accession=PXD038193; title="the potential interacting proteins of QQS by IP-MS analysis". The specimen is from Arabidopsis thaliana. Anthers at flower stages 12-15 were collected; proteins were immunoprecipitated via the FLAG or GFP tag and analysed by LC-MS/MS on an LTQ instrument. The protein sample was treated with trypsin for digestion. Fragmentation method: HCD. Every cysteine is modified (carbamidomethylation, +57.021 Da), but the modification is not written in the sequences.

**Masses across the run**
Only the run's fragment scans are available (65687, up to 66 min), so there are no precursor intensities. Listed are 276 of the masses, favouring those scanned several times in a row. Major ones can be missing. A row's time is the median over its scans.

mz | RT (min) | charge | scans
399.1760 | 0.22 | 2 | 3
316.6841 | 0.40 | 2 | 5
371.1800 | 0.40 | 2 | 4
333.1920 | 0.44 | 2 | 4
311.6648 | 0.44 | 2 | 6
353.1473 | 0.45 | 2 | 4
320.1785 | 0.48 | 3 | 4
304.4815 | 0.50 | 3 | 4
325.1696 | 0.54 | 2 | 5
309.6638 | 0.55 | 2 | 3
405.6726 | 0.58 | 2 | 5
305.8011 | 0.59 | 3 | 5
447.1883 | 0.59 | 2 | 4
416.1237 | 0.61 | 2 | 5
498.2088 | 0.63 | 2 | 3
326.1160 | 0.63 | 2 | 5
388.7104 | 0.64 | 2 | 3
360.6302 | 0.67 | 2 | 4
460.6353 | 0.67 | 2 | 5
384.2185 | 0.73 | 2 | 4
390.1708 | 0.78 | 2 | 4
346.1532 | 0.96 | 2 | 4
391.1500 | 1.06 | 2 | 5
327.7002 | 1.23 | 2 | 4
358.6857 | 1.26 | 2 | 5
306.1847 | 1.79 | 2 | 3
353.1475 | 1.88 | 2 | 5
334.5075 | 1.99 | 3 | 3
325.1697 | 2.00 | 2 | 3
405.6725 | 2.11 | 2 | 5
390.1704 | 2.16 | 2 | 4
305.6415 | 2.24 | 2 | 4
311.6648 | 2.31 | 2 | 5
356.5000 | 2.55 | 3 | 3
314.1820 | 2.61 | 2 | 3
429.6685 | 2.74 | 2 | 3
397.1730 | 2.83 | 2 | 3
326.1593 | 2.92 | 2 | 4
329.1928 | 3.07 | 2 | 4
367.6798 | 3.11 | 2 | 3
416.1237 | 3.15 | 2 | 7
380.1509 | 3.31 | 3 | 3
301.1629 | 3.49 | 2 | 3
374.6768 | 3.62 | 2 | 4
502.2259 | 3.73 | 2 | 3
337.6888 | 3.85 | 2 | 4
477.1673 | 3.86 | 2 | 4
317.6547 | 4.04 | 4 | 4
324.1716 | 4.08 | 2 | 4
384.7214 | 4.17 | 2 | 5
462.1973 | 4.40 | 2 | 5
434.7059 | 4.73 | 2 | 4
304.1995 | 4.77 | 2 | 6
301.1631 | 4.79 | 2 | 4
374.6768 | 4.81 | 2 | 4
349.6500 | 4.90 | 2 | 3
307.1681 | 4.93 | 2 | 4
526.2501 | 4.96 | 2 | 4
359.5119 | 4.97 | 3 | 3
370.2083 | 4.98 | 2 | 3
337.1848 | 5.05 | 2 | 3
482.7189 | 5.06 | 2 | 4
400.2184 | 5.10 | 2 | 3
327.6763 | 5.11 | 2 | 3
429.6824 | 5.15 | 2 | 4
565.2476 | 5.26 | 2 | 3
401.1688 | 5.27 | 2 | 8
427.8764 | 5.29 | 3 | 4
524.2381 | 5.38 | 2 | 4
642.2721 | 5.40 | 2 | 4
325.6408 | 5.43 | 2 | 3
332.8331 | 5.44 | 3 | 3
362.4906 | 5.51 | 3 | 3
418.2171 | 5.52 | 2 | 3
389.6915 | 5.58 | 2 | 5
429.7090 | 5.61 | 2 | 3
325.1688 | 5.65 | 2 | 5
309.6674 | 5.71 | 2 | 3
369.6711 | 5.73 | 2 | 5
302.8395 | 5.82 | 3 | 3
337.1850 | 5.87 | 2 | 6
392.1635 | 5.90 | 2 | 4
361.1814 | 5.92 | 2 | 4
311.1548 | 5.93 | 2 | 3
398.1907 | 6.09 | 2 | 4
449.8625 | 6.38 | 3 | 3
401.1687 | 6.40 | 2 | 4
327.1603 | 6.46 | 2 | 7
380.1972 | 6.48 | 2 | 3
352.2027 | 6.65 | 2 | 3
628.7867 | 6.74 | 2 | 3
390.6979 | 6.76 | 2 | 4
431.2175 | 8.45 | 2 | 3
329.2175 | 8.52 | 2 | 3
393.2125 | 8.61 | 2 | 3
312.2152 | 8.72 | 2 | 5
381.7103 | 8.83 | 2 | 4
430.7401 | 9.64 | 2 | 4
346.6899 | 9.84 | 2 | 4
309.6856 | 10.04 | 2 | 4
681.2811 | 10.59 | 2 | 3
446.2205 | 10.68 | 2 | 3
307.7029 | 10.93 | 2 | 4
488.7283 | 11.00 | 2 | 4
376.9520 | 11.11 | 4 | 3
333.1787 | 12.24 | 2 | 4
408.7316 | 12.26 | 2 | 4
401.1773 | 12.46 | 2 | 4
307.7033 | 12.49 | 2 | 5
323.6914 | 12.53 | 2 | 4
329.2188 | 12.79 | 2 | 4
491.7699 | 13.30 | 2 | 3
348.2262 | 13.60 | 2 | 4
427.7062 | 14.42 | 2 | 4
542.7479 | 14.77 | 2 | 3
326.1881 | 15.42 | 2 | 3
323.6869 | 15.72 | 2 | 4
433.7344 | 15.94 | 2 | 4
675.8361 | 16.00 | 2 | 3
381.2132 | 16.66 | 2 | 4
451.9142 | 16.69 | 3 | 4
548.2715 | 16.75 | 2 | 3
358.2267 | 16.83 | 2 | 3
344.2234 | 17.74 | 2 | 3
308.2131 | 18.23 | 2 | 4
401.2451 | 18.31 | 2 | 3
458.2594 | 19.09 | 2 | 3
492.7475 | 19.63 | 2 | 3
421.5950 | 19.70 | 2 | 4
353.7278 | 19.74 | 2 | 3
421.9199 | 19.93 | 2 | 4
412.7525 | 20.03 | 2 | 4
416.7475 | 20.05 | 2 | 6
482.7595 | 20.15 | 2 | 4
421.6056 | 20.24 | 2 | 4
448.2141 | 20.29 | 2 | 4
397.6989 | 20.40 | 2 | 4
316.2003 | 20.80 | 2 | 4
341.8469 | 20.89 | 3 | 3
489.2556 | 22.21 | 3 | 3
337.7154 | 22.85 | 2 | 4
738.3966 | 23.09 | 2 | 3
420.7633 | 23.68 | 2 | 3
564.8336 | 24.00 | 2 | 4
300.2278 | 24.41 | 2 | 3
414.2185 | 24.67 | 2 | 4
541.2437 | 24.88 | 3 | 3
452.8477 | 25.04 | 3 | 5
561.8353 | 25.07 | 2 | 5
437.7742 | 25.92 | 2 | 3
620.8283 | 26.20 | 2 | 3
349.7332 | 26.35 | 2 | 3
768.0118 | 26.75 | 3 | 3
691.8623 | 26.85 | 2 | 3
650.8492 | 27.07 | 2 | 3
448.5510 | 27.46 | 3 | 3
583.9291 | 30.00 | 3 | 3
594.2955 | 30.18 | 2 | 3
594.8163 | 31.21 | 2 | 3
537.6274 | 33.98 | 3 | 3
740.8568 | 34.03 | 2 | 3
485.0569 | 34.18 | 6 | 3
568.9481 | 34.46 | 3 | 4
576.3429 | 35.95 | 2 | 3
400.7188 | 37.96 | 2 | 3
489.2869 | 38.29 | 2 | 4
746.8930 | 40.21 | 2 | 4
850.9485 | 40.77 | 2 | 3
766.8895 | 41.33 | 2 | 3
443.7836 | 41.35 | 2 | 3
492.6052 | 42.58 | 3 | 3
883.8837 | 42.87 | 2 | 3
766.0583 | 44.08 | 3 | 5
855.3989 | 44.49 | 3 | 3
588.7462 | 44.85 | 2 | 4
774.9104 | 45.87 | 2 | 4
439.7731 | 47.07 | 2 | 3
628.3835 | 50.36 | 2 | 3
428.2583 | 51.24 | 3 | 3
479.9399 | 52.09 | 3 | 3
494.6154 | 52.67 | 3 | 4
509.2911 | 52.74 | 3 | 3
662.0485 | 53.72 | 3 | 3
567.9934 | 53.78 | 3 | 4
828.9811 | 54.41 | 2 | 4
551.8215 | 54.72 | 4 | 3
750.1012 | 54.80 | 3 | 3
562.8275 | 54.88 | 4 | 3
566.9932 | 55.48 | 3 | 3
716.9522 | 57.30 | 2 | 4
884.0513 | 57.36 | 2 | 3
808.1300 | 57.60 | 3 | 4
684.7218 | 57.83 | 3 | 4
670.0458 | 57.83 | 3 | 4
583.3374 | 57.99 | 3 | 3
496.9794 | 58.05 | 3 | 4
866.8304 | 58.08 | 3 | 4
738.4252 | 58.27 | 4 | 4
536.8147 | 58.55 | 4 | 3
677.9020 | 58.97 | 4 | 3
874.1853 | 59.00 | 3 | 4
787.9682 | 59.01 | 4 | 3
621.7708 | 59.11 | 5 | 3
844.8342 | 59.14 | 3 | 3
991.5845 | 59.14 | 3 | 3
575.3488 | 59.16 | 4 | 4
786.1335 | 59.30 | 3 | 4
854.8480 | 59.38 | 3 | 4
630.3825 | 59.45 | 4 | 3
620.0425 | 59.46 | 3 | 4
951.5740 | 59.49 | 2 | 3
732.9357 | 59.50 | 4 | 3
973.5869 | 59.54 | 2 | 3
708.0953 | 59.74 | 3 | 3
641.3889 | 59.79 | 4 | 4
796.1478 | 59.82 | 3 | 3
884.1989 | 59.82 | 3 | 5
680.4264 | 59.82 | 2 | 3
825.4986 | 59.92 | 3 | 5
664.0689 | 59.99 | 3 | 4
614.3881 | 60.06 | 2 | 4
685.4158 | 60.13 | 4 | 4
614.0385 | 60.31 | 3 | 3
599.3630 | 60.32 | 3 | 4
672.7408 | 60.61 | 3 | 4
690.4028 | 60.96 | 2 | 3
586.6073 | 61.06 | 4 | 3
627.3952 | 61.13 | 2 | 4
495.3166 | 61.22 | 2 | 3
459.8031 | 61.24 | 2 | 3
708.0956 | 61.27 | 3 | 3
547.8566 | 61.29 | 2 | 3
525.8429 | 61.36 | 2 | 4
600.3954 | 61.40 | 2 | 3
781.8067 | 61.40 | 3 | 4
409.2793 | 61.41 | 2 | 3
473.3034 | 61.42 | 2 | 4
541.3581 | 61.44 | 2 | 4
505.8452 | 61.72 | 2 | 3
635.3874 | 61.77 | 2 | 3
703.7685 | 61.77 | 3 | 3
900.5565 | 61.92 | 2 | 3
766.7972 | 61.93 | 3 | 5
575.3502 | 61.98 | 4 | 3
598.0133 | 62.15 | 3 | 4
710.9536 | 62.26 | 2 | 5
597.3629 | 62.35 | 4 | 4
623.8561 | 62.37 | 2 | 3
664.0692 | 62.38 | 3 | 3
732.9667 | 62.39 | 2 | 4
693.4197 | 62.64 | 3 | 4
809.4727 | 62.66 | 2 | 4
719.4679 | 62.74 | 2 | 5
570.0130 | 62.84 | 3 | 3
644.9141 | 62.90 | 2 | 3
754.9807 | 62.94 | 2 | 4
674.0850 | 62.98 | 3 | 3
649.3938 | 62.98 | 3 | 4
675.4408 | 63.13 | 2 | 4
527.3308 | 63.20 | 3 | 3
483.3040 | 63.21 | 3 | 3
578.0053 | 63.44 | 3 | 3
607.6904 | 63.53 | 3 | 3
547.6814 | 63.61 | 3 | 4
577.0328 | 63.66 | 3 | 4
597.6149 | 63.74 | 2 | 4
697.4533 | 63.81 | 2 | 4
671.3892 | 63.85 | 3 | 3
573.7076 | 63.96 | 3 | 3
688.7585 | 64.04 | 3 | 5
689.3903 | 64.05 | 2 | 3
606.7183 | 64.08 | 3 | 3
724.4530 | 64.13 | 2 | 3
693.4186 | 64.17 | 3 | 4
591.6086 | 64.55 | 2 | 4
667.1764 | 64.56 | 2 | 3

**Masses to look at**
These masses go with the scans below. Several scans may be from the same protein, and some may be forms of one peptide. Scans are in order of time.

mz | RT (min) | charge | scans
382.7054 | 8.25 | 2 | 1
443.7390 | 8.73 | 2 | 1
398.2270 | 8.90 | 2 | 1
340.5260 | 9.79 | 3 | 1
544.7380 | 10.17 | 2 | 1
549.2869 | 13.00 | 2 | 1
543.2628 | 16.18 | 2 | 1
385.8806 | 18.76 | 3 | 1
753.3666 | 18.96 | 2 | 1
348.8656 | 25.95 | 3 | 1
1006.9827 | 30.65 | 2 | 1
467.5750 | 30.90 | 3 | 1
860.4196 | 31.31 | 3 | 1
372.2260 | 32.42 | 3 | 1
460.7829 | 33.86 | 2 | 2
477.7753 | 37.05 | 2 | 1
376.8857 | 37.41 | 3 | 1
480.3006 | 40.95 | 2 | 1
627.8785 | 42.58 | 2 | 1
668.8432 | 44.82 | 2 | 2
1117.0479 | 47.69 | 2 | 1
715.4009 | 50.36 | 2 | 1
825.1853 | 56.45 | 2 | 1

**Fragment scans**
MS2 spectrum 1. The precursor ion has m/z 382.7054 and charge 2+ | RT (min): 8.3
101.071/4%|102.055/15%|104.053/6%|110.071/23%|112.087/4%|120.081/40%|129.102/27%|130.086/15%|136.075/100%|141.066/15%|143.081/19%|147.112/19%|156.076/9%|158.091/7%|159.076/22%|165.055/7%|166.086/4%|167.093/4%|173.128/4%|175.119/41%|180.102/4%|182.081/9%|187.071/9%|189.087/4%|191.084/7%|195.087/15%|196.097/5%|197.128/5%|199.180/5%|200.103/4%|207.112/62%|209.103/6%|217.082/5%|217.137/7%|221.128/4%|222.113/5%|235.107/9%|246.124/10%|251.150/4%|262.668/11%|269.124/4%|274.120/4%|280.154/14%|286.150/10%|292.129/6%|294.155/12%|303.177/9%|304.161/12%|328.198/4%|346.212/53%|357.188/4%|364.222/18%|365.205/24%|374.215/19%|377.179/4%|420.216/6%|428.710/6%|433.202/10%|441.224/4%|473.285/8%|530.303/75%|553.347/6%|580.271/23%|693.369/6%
Suggested sequence: AYGVAQR - 0.99
Protein: Small ribosomal subunit protein RACK1z (RACK1A, O24456)
Fragment matches: 136.075 Y immonium; 530.303 y5; 207.112 a2; 175.119 y1; 374.215 y3; 286.150 y2-NH3; 235.107 b2; 303.177 y2; 473.285 y4; 158.091 y1-NH3; 292.129 b3; 693.369 y6; 274.120 b3-H2O; 357.188 y3-NH3; 101.071 Q immonium; 112.087 R-NH3 immonium

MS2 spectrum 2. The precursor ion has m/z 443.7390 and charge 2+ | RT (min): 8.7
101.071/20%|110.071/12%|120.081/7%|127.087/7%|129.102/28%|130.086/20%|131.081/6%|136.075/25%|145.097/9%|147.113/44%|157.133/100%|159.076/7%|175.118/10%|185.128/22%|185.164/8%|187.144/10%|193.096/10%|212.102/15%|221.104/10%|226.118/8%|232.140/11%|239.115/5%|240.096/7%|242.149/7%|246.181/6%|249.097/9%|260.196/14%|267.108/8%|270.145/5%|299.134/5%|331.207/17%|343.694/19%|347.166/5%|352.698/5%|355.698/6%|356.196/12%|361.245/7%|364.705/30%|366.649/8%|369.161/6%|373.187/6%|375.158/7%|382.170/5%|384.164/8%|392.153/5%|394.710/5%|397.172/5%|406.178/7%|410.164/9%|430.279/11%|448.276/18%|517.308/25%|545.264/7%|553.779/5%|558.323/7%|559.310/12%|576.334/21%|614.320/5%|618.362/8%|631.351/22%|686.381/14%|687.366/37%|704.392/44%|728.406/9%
Suggested sequence: TGPNSVVGR - 0.99
Protein: Superoxide dismutase [Cu-Zn] 2, chloroplastic (CSD2, O78310)
Fragment matches: 364.705 y7^2; 517.308 y5; 631.351 y6; 331.207 y3; 356.196 y7-NH3^2; 430.279 y4; 232.140 y2; 175.118 y1; 728.406 y7; 159.076 b2; 355.698 y7-H2O^2; 131.081 a2; 614.320 y6-NH3

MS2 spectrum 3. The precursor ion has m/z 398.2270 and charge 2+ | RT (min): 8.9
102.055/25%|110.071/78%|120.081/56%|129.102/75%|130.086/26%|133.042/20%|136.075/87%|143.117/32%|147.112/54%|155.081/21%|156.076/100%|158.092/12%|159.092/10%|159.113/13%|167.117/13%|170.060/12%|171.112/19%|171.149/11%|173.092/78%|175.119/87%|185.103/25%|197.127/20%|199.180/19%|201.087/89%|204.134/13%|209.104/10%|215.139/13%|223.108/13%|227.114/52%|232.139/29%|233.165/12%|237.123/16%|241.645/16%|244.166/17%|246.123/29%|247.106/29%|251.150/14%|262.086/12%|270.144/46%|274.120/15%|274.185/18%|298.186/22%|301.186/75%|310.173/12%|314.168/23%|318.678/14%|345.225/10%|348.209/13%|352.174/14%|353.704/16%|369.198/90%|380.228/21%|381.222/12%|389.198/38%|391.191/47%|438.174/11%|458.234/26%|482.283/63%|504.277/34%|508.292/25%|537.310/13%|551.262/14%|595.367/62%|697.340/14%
Suggested sequence: AELIHGR - 0.98
Protein: Chlorophyll a-b binding protein, chloroplastic (AN1_LOCUS1714, A0A654EA44)
Fragment matches: 369.198 y3; 201.087 b2; 175.119 y1; 110.071 H immonium; 173.092 a2; 482.283 y4; 595.367 y5; 232.139 y2; 102.055 E immonium; 314.168 b3; 298.186 y5^2; 353.704 y6-H2O^2; 241.645 y4^2; 352.174 y3-NH3; 158.092 y1-NH3

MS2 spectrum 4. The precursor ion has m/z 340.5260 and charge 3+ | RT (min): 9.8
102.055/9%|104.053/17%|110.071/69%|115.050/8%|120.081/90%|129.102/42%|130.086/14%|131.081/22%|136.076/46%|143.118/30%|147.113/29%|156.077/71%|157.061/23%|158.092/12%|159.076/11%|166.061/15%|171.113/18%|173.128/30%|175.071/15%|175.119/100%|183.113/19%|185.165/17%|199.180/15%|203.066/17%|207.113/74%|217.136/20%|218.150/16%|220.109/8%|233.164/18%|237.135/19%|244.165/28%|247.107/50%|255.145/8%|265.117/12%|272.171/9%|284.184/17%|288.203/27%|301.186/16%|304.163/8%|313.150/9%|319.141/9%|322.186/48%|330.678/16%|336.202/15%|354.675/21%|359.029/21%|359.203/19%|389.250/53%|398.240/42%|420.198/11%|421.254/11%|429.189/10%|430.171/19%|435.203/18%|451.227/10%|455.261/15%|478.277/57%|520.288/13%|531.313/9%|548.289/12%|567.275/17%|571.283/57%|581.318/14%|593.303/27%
Suggested sequence: IVVHPDSPR - 0.99
Protein: ATP-dependent 6-phosphofructokinase 1 (PFK1, Q9M0F9)
Fragment matches: 175.119 y1; 110.071 H immonium; 571.283 y5; 354.675 y6^2; 359.203 y3; 185.165 a2; 336.202 internal VVH; 158.092 y1-NH3; 272.171 y2; 255.145 y2-NH3

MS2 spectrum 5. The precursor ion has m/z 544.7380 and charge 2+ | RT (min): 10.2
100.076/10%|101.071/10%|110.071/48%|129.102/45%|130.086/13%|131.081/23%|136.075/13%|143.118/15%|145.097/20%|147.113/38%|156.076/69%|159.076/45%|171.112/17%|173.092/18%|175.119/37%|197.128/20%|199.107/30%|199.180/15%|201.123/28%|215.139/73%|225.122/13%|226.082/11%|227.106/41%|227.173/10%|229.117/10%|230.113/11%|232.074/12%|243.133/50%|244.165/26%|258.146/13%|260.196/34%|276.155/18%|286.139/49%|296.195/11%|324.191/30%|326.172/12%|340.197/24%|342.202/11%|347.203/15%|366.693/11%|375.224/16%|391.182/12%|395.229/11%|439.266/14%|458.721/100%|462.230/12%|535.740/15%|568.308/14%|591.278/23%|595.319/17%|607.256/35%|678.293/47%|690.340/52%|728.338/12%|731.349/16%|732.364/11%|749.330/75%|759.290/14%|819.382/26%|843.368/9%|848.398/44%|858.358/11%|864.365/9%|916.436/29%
Suggested sequence: TGSDCEVIAH - 0.95
Protein: Asparagine synthetase [glutamine-hydrolyzing] 2 (ASN2, Q9LV77) (or a close relative)
Fragment matches: 156.076 y1; 110.071 H immonium; 159.076 b2; 340.197 y3; 131.081 a2; 439.266 y4; 568.308 y5; 728.338 y6; 843.368 y7

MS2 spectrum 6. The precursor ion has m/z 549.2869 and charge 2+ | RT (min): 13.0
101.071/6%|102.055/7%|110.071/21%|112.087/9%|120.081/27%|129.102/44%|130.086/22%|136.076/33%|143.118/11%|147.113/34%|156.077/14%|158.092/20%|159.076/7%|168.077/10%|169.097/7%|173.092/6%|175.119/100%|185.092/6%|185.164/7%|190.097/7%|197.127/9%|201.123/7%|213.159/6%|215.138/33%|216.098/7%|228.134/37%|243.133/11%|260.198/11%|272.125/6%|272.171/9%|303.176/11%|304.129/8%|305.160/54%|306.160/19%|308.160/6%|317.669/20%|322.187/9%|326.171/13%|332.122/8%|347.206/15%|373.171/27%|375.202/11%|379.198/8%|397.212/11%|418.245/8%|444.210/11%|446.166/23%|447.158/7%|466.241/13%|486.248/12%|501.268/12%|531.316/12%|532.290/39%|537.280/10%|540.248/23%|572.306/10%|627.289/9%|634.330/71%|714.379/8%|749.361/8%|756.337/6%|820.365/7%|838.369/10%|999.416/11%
Suggested sequence: no confident match

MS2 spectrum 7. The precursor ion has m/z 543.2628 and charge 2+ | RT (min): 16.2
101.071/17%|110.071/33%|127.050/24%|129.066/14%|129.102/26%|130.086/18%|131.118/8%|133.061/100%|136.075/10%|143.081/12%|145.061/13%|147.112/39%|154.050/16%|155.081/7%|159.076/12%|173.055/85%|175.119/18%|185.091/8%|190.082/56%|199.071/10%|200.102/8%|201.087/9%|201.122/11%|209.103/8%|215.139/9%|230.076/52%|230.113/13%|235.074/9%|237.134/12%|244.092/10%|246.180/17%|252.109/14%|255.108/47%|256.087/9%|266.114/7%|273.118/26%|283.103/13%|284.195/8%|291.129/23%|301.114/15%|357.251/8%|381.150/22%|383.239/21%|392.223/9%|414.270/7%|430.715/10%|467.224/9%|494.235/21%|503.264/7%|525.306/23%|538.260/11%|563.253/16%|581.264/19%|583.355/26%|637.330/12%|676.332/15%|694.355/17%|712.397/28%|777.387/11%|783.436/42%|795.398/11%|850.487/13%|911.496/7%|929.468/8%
Suggested sequence: GGHELSLTTGN - 0.99
Protein: Superoxide dismutase [Cu-Zn] 2, chloroplastic (CSD2, O78310)
Fragment matches: 133.061 y1; 173.055 y2-NH3; 190.082 y2; 110.071 H immonium; 273.118 y3-H2O; 291.129 y3; 381.150 b4; 494.235 b5; 581.264 b6; 694.355 b7; 563.253 b6-H2O; 252.109 b3; 777.387 b8-H2O; 795.398 b8; 467.224 internal HELS

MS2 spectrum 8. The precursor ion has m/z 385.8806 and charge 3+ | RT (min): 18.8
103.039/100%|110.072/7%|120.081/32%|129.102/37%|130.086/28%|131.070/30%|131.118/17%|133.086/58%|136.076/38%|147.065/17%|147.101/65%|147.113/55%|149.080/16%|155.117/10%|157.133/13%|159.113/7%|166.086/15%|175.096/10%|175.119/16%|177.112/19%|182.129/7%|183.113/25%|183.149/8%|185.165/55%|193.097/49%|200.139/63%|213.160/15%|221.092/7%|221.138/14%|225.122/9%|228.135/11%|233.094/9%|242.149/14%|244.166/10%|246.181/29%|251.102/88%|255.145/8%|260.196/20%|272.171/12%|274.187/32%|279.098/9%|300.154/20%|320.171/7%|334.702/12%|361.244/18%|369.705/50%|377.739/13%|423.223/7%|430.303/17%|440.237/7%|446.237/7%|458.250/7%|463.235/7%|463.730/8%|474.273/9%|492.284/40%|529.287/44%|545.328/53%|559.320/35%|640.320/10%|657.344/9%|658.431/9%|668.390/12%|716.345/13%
Suggested sequence: VIQVFEHGAR - 0.90
Protein: Cleavage and polyadenylation specificity factor subunit 1 (CPSF160, Q9FGR0)
Fragment matches: 185.165 a2; 120.081 F immonium; 175.119 y1; 213.160 b2; 716.345 y6; 463.730 y8-NH3^2; 110.072 H immonium; 463.235 y8-H2O^2; 440.237 y4

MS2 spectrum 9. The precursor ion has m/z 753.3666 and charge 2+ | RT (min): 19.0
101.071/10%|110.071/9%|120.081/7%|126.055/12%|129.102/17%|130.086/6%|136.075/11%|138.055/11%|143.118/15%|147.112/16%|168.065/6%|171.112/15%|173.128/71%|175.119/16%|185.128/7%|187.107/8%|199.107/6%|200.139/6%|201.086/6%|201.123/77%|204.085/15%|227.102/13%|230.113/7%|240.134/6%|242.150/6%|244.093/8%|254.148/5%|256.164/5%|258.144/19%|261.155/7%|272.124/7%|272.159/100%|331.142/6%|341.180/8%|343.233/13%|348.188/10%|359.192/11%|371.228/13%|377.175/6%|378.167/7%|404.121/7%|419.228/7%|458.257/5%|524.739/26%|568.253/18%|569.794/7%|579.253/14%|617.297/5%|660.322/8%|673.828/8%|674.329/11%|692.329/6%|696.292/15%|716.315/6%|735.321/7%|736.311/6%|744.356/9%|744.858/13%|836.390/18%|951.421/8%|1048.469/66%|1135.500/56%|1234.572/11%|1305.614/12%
Suggested sequence: TVAVSPDGSLCASGGK - 0.99
Protein: Small ribosomal subunit protein RACK1z (RACK1A, O24456) (or a close relative)
Fragment matches: 272.159 b3; 201.123 b2; 173.128 a2; 1048.469 y11; 1135.500 y12; 524.739 y11^2; 258.144 internal AVS; 568.253 y12^2; 836.390 y9; 129.102 y1-H2O; 147.112 y1; 143.118 internal VA-CO; 171.112 internal VA; 579.253 y6; 343.233 a4; 744.858 parent-NH3^2; 371.228 b4; 1305.614 y14; 1234.572 y13; 674.329 y7-H2O; 348.188 y4; 744.356 parent-H2O^2; 187.107 y2-NH3; 951.421 y10; 261.155 y3; 419.228 y5; 130.086 y1-NH3; 240.134 internal AVS-H2O; 692.329 y7; 254.148 b3-H2O; 458.257 b5

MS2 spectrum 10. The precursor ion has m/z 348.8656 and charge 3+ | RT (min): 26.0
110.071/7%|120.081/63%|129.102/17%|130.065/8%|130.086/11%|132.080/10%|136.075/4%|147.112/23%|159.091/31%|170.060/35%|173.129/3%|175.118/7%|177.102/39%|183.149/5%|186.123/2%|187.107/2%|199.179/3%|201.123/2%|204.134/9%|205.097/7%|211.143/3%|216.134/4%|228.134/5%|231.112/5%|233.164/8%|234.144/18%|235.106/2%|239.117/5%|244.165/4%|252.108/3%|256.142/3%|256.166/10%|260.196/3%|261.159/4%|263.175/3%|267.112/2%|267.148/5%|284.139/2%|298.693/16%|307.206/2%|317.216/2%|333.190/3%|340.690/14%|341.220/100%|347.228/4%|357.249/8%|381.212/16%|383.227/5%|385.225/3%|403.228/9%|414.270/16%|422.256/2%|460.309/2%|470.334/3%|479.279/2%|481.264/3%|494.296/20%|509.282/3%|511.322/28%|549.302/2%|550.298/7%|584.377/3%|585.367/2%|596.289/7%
Suggested sequence: SGGHFVISIK - 0.99
Protein: rRNA 2'-O-methyltransferase fibrillarin 2 (FIB2, Q94AH9)
Fragment matches: 120.081 F immonium; 147.112 y1; 129.102 y1-H2O; 130.086 y1-NH3; 110.071 H immonium; 347.228 y3; 260.196 y2; 479.279 y9^2; 422.256 y7^2; 284.139 b6-H2O^2; 460.309 y4

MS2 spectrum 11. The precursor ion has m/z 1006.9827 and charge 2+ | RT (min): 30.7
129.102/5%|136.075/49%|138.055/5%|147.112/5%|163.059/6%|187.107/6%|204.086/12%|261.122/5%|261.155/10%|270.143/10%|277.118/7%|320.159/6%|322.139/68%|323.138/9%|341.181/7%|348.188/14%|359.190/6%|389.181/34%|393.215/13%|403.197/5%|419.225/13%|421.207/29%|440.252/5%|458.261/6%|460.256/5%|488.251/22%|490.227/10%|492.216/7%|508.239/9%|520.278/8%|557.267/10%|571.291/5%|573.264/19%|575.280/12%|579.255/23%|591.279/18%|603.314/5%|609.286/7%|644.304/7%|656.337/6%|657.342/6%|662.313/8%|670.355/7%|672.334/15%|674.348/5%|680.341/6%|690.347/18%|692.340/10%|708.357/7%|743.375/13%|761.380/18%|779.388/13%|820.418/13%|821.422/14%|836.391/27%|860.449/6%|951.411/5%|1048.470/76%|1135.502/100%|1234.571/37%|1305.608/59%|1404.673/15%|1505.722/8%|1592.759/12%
Relative to scan 9, the neutral mass is about 507.23 Da heavier. Shared peaks include that scan's y5, y6, y7, y9, y10, y11, y12 and y14. Shifted by that mass: that scan's b2 to 708.357 (b7 here), b3 to 779.388 (b8 here).
Suggested sequence: TGYVSTVAVSPDGSLCASGGK - 0.99
Protein: Small ribosomal subunit protein RACK1z (RACK1A, O24456)
Fragment matches: 1135.502 y12; 1048.470 y11; 322.139 b3; 1305.608 y14; 136.075 Y immonium; 421.207 b4; 836.391 y9; 579.255 y6; 761.380 b8-H2O; 591.279 b6-H2O; 690.347 b7-H2O; 1404.673 y15; 348.188 y4; 393.215 a4; 419.225 y5; 779.388 b8; 1592.759 y17; 261.155 y3; 692.340 y7; 490.227 b5-H2O; 508.239 b5; 1505.722 y16; 609.286 b6; 708.357 b7; 644.304 y14-H2O^2; 860.449 b9-H2O; 359.190 internal STVA; 320.159 internal GYV; 187.107 y2-NH3; 129.102 y1-H2O; 403.197 b4-H2O; 951.411 y10; 147.112 y1

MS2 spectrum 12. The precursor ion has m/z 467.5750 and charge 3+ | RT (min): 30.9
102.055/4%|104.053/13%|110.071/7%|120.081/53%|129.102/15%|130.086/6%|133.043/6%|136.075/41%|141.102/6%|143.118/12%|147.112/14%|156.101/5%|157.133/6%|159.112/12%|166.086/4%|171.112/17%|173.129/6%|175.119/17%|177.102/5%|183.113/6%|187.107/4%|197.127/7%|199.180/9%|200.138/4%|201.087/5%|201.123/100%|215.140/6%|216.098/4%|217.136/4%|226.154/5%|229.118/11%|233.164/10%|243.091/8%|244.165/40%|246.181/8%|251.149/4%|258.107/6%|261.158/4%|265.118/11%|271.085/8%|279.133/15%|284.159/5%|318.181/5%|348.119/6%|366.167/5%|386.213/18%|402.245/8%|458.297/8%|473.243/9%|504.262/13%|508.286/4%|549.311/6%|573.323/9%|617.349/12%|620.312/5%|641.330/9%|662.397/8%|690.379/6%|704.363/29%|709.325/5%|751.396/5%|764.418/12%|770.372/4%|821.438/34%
Suggested sequence: SVIHALCFSPNR - 0.80
Protein: Small ribosomal subunit protein RACK1z (RACK1A, O24456), if the peptide is right
Fragment matches: 120.081 F immonium; 386.213 y3; 175.119 y1; 159.112 a2; 473.243 y4; 110.071 H immonium; 133.043 C(cam) immonium; 620.312 y5; 508.286 b5; 187.107 b2

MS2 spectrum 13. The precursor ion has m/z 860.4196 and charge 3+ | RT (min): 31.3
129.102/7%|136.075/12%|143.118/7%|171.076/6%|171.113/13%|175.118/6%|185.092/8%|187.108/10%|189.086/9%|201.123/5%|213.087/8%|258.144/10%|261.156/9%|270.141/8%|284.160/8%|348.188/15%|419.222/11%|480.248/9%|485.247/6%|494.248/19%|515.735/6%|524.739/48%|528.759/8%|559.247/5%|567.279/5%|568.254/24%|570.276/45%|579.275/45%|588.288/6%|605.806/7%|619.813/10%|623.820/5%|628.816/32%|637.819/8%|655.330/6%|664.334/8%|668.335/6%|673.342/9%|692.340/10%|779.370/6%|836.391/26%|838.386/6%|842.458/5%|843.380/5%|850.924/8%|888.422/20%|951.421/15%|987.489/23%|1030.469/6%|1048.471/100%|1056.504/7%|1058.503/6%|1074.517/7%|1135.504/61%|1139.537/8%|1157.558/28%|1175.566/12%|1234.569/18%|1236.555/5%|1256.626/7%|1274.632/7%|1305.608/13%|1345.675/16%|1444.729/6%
Against scan 11, the neutral mass is about 566.29 Da heavier. Shared peaks include scan 11's y4, y5, y7, y9, y10, y11, y12 and y14. Shifted by that mass: that scan's b3 to 888.422 (b9 here), b4 to 987.489 (b10 here), b5 to 1074.517 (b11 here), b6 to 1175.566 (b12 here), b7 to 1274.632 (b13 here).
Suggested sequence: STLAGHTGYVSTVAVSPDGSLCASGGK - 0.99
Protein: Small ribosomal subunit protein RACK1z (RACK1A, O24456)
Fragment matches: 1048.471 y11; 1135.504 y12; 524.739 y11^2; 579.275 b12-H2O^2; 628.816 b13-H2O^2; 1157.558 b12-H2O; 836.391 y9; 568.254 y12^2; 987.489 b10; 888.422 b9; 494.248 b10^2; 1234.569 y13; 1345.675 b14; 348.188 y4; 951.421 y10; 171.113 internal VA; 1305.608 y14; 136.075 Y immonium; 1175.566 b12; 419.222 y5; 258.144 internal AVS; 692.340 y7; 187.108 y2-NH3; 261.156 y3; 673.342 b14^2; 189.086 b2; 185.092 internal SP; 1139.537 y24^2; 284.160 b3-H2O; 213.087 internal PD; 528.759 b11-H2O^2; 664.334 b14-H2O^2; 637.819 b13^2; 143.118 internal VA-CO; 1274.632 b13; 1256.626 b13-H2O; 1056.504 b11-H2O; 1074.517 b11; 129.102 y1-H2O; 779.370 y8; 1030.469 y11-H2O; 588.288 b12^2; 1444.729 b15; 171.076 b2-H2O; 668.335 b7; 515.735 y11-H2O^2; 485.247 b10-H2O^2; 201.123 internal TV; 559.247 y12-H2O^2

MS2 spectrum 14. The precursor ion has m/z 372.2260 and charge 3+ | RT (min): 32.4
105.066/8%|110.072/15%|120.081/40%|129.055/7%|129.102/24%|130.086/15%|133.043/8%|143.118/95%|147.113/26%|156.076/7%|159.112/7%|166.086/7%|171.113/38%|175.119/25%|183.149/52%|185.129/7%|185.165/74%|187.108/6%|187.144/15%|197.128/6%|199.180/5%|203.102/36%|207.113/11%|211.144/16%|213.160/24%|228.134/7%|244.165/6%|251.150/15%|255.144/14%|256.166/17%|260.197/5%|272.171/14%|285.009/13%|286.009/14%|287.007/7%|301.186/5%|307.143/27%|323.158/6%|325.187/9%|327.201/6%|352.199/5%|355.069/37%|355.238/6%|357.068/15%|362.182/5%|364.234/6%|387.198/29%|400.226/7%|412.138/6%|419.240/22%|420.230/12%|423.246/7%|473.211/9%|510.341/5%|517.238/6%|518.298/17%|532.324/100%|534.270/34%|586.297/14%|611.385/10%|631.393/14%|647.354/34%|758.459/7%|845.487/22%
Suggested sequence: VAVSFTHIIK - 0.99
Protein: Glucose-6-phosphate/phosphate translocator 1, chloroplastic (GPT1, Q9M5A9) (or a close relative)
Fragment matches: 143.118 a2; 120.081 F immonium; 171.113 b2; 147.113 y1; 129.102 y1-H2O; 845.487 y7; 110.072 H immonium; 130.086 y1-NH3; 187.144 y3^2; 611.385 y5; 473.211 internal SFTH; 758.459 y6; 423.246 y7^2; 364.234 internal HII; 510.341 y4; 260.197 y2; 352.199 internal THI

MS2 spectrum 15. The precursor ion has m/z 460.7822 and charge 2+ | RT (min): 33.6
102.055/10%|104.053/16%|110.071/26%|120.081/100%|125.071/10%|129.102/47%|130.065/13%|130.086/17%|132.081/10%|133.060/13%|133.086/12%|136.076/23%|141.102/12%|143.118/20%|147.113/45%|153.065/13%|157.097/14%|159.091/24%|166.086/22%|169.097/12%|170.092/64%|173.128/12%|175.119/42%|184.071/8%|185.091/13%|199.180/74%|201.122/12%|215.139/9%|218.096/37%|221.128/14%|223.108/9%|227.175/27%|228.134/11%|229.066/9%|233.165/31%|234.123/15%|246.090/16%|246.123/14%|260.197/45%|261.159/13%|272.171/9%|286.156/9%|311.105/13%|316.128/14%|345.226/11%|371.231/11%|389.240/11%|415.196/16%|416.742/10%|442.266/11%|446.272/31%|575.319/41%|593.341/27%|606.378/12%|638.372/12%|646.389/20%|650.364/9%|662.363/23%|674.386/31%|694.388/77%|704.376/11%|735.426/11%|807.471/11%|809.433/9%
Suggested sequence: LLTFATVR - 0.99
Protein: Serine carboxypeptidase-like 41 (SCPL41, Q9FH06) (or a close relative)
Fragment matches: 120.081 F immonium; 694.388 y6; 199.180 a2; 175.119 y1; 446.272 y4; 593.341 y5; 227.175 b2; 807.471 y7

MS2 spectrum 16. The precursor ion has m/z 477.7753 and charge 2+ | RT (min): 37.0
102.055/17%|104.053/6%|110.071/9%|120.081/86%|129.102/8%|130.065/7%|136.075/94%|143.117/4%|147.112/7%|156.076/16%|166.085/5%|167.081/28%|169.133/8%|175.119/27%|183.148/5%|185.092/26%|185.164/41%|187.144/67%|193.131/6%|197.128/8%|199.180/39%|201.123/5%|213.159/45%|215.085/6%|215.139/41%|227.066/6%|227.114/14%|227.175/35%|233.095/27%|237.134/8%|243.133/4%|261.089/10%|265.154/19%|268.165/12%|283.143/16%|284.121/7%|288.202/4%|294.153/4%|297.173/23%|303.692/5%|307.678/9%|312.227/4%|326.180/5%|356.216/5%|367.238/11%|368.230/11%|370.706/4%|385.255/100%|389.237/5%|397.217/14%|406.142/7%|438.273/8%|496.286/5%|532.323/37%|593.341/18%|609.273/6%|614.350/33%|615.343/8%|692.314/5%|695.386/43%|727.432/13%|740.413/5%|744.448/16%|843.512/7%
Suggested sequence: TLFPVAVAH - 0.99
Protein: Glucose-6-phosphate/phosphate translocator 1, chloroplastic (GPT1, Q9M5A9) (or a close relative)
Fragment matches: 120.081 F immonium; 187.144 a2; 215.139 b2; 297.173 y6^2; 593.341 y6; 156.076 y1; 397.217 y4; 227.114 y2; 268.165 internal PVA; 110.071 H immonium; 438.273 internal PVAVA; 197.128 b2-H2O; 496.286 y5; 740.413 y7; 326.180 y3; 370.706 y7^2

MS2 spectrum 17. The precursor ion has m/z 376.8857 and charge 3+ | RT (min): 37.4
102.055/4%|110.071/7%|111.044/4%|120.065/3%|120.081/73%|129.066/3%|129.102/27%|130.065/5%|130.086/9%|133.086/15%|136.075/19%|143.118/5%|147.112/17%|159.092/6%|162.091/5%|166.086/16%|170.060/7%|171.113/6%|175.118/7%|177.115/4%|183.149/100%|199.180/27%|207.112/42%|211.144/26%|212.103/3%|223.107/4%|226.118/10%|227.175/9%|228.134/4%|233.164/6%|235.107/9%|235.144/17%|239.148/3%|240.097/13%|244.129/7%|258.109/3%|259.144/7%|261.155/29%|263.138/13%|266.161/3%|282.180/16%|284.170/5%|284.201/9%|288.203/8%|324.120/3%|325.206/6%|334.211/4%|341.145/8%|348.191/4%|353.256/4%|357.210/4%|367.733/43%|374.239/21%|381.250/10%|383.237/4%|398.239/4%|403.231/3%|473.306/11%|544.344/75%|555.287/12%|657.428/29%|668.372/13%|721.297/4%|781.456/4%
Suggested sequence: SFILLGDVHK - 0.99
Protein: Cleavage and polyadenylation specificity factor subunit 1 (CPSF160, Q9FGR0)
Fragment matches: 120.081 F immonium; 207.112 a2; 261.155 y7^3; 129.102 y1-H2O; 147.112 y1; 668.372 y6; 555.287 y5; 130.086 y1-NH3; 235.107 b2; 110.071 H immonium; 284.170 y2; 348.191 b3; 781.456 y7; 383.237 y3; 266.161 y2-H2O

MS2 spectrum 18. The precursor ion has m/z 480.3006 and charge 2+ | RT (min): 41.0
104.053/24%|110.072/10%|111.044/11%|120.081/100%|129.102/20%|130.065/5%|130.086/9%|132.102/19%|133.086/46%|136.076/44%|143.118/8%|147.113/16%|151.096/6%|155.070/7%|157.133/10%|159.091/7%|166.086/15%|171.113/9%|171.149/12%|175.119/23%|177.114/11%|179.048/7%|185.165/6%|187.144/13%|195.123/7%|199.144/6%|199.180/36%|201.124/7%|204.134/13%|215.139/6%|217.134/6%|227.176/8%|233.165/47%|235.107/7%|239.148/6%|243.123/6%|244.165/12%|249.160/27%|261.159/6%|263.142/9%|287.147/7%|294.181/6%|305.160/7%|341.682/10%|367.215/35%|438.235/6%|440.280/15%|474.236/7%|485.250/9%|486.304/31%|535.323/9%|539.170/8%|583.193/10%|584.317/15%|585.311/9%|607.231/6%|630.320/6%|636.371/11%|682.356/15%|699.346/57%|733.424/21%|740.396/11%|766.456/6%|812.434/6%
Suggested sequence: LLPTFQLK - 0.95
Protein: tRNA (guanine(10)-N(2))-methyltransferase (At3g26410, A0A5S9XFT6)
Fragment matches: 120.081 F immonium; 199.180 a2; 367.215 y6^2; 733.424 y6; 129.102 y1-H2O; 147.113 y1; 636.371 y5; 535.323 y4; 130.086 y1-NH3; 227.176 b2; 474.236 internal PTFQ

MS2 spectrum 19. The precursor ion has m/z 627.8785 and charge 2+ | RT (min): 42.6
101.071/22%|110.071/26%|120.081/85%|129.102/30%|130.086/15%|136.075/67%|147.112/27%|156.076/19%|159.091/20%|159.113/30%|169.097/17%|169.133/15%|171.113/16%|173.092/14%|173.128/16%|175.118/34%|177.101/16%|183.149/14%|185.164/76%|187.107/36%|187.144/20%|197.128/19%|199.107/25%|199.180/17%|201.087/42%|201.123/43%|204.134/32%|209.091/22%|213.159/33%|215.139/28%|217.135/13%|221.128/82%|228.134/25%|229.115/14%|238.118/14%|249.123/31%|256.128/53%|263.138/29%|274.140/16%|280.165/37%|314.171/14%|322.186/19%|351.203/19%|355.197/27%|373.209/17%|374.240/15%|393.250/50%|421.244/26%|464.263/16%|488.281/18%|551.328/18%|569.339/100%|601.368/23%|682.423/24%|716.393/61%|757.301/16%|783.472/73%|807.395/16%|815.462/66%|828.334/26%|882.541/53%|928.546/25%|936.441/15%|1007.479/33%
Suggested sequence: VSSVVTLPSLPR - 0.90
Protein: Probable acyl-activating enzyme 17, peroxisomal (AAE17, F4KBF3)
Fragment matches: 569.339 y5; 882.541 y8; 256.128 b3-H2O; 187.107 b2; 175.118 y1; 159.113 a2; 355.197 b4-H2O; 682.423 y6; 551.328 y5-H2O; 169.097 b2-H2O; 373.209 b4; 274.140 b3
Another precursor seems to contribute: EPVIVDLNGLGK (2+, m/z 627.36): 147.112 y1; 204.134 y2; 374.240 y4; 488.281 y5; 601.368 y6; 716.393 y7; 815.462 y8; 928.546 y9

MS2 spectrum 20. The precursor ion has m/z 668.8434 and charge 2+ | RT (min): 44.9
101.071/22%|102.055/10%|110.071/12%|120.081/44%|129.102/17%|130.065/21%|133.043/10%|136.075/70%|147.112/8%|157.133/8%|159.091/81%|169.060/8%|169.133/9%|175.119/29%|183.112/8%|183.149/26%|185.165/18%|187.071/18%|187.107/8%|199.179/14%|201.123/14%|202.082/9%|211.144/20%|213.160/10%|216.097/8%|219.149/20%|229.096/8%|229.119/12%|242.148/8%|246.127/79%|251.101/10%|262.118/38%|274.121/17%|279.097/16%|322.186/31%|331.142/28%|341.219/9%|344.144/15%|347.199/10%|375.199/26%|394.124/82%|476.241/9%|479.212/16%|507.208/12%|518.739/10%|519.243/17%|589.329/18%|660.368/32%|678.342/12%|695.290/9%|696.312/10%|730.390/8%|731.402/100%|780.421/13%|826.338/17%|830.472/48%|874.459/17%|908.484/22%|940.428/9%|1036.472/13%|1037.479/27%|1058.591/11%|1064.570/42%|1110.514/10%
Suggested sequence: YDDLVAAIETAR - 0.99
Protein: Thioredoxin F1, chloroplastic (At3g02730, Q9XFH8)
Fragment matches: 731.402 y7; 394.124 b3; 136.075 Y immonium; 830.472 y8; 660.368 y6; 175.119 y1; 589.329 y5; 279.097 b2; 479.212 a4; 344.144 internal DDL; 507.208 b4; 1058.591 y10; 251.101 a2; 102.055 E immonium; 476.241 y4; 242.148 internal VAA

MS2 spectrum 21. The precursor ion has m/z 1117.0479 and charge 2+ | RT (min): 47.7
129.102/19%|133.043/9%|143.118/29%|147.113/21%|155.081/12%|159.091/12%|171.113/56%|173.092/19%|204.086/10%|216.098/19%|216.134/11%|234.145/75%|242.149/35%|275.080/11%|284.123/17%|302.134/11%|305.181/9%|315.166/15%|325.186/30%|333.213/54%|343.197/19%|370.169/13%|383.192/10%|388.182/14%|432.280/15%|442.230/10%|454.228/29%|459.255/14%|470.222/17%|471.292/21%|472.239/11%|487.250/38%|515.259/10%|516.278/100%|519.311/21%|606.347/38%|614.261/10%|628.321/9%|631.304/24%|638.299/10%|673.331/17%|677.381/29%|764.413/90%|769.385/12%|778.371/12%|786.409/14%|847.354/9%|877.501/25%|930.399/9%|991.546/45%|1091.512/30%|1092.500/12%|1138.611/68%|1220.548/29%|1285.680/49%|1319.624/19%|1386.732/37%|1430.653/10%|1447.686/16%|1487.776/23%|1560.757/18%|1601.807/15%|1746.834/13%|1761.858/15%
Suggested sequence: AVATECNTTFFNISASSVVSK - 0.99
Protein: AT2G34560 protein (CCP1, B9DGC0)
Fragment matches: 764.413 y8; 234.145 y2; 1138.611 y11; 171.113 b2; 333.213 y3; 1285.680 y12; 991.546 y10; 606.347 y6; 1386.732 y13; 242.149 b3; 325.186 b4-H2O; 143.118 a2; 677.381 y7; 454.228 b5-H2O; 877.501 y9; 1487.776 y14; 519.311 y5; 147.113 y1; 129.102 y1-H2O; 173.092 internal AT; 216.098 internal NT; 343.197 b4; 284.123 internal ATE-H2O; 1761.858 y16; 1601.807 y15; 432.280 y4; 315.166 internal NIS; 155.081 internal AT-H2O; 275.080 internal CN; 216.134 y2-H2O; 472.239 b5; 302.134 internal ATE; 614.261 b6-H2O; 847.354 b8; 930.399 b9-H2O; 133.043 C(cam) immonium

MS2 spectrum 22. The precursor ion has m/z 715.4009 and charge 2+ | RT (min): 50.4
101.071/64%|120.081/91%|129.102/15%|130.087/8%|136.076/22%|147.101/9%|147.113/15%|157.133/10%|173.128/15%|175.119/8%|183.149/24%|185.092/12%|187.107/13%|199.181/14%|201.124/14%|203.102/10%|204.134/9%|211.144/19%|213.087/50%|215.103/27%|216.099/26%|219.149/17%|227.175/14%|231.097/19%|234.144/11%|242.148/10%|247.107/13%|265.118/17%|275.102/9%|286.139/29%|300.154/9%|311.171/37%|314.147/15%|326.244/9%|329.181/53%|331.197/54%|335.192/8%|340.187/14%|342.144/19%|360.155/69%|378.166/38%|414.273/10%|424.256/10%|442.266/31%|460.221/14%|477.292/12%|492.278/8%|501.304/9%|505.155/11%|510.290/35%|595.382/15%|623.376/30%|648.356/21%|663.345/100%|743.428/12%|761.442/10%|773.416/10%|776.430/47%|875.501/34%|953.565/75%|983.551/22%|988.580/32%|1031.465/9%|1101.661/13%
Suggested sequence: ETFVPIELGIPSK - 0.99
Protein: Auxin response factor 8 (ARF8, Q9FGV1)
Fragment matches: 120.081 F immonium; 953.565 y9; 360.155 b3-H2O; 331.197 y3; 213.087 b2-H2O; 378.166 b3; 510.290 internal PIELG; 623.376 internal PIELGI; 231.097 b2; 129.102 y1-H2O; 147.113 y1; 340.187 internal PIE; 743.428 y7; 234.144 y2; 203.102 a2; 501.304 y5; 300.154 internal ELG; 130.087 y1-NH3
Another precursor seems to contribute: LSQILVLPSFQGK (2+, m/z 715.43): 201.124 b2; 204.134 y2; 329.181 b3; 442.266 b4; 663.345 y6; 776.430 y7; 875.501 y8; 988.580 y9; 1101.661 y10

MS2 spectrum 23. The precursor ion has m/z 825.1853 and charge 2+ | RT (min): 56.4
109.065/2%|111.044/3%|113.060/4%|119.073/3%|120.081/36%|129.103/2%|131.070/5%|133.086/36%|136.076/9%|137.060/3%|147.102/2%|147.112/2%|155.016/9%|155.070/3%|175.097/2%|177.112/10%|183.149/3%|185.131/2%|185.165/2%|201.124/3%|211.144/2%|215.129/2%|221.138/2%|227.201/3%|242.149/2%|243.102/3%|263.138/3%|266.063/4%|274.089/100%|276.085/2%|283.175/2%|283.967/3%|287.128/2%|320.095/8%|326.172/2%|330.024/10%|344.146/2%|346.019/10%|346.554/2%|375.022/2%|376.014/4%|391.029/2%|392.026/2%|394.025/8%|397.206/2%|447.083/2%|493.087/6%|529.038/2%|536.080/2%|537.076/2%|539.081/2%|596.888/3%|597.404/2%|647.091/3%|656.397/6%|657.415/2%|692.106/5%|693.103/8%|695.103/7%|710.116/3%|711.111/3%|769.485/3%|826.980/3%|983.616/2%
Suggested sequence: unknown

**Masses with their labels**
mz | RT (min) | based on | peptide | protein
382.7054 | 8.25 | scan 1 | AYGVAQR | RACK1A
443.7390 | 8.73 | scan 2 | TGPNSVVGR | CSD2
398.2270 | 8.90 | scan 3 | AELIHGR | Chlorophyll a-b binding protein, chloroplastic (A0A654EA44)
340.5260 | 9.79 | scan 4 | IVVHPDSPR | PFK1
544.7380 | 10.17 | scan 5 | TGSDCEVIAH | ASN2 (or a close relative)
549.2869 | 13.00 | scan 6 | unknown | -
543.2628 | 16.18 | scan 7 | GGHELSLTTGN | CSD2
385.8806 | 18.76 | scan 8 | VIQVFEHGAR | CPSF160
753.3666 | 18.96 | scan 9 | TVAVSPDGSLCASGGK | RACK1A (or a close relative)
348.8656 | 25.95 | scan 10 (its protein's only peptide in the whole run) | SGGHFVISIK | FIB2 (rests on one peptide)
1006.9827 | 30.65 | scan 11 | TGYVSTVAVSPDGSLCASGGK | RACK1A
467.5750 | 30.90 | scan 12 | SVIHALCFSPNR (uncertain) | RACK1A, if the peptide is right
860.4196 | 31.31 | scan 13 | STLAGHTGYVSTVAVSPDGSLCASGGK | RACK1A
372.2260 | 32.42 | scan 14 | VAVSFTHIIK | GPT1 (or a close relative)
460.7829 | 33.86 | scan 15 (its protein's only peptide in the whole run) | LLTFATVR | SCPL41 (or a close relative) (rests on one peptide)
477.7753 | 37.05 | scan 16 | TLFPVAVAH | GPT1 (or a close relative)
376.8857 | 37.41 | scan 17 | SFILLGDVHK | CPSF160
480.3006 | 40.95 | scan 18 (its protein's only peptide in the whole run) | LLPTFQLK | tRNA (guanine(10)-N(2))-methyltransferase (A0A5S9XFT6) (rests on one peptide)
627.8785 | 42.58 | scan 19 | VSSVVTLPSLPR | AAE17
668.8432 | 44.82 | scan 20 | YDDLVAAIETAR | At3g02730
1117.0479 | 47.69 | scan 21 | AVATECNTTFFNISASSVVSK | CCP1
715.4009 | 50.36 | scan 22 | ETFVPIELGIPSK | ARF8
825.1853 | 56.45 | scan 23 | unknown | -

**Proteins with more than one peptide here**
- Scans 1, 9, 11 and 13: 4 peptides of Small ribosomal subunit protein RACK1z (RACK1A, O24456). These scans cover residues 51-57 and 188-214 of its 327 residues. 1 of the peptides could also come from a close relative. Scan 12 may belong here too.
- Scans 2 and 7: 2 peptides of Superoxide dismutase [Cu-Zn] 2, chloroplastic (CSD2, O78310). These scans cover residues 169-177 and 191-201 of its 216 residues.
- Scans 8 and 17: 2 peptides of Cleavage and polyadenylation specificity factor subunit 1 (CPSF160, Q9FGR0). These scans cover residues 651-660 and 1226-1235 of its 1442 residues.
- Scans 14 and 16: 2 peptides of Glucose-6-phosphate/phosphate translocator 1, chloroplastic (GPT1, Q9M5A9). These scans cover residues 161-169 and 183-192 of its 388 residues. Each could also come from a close relative.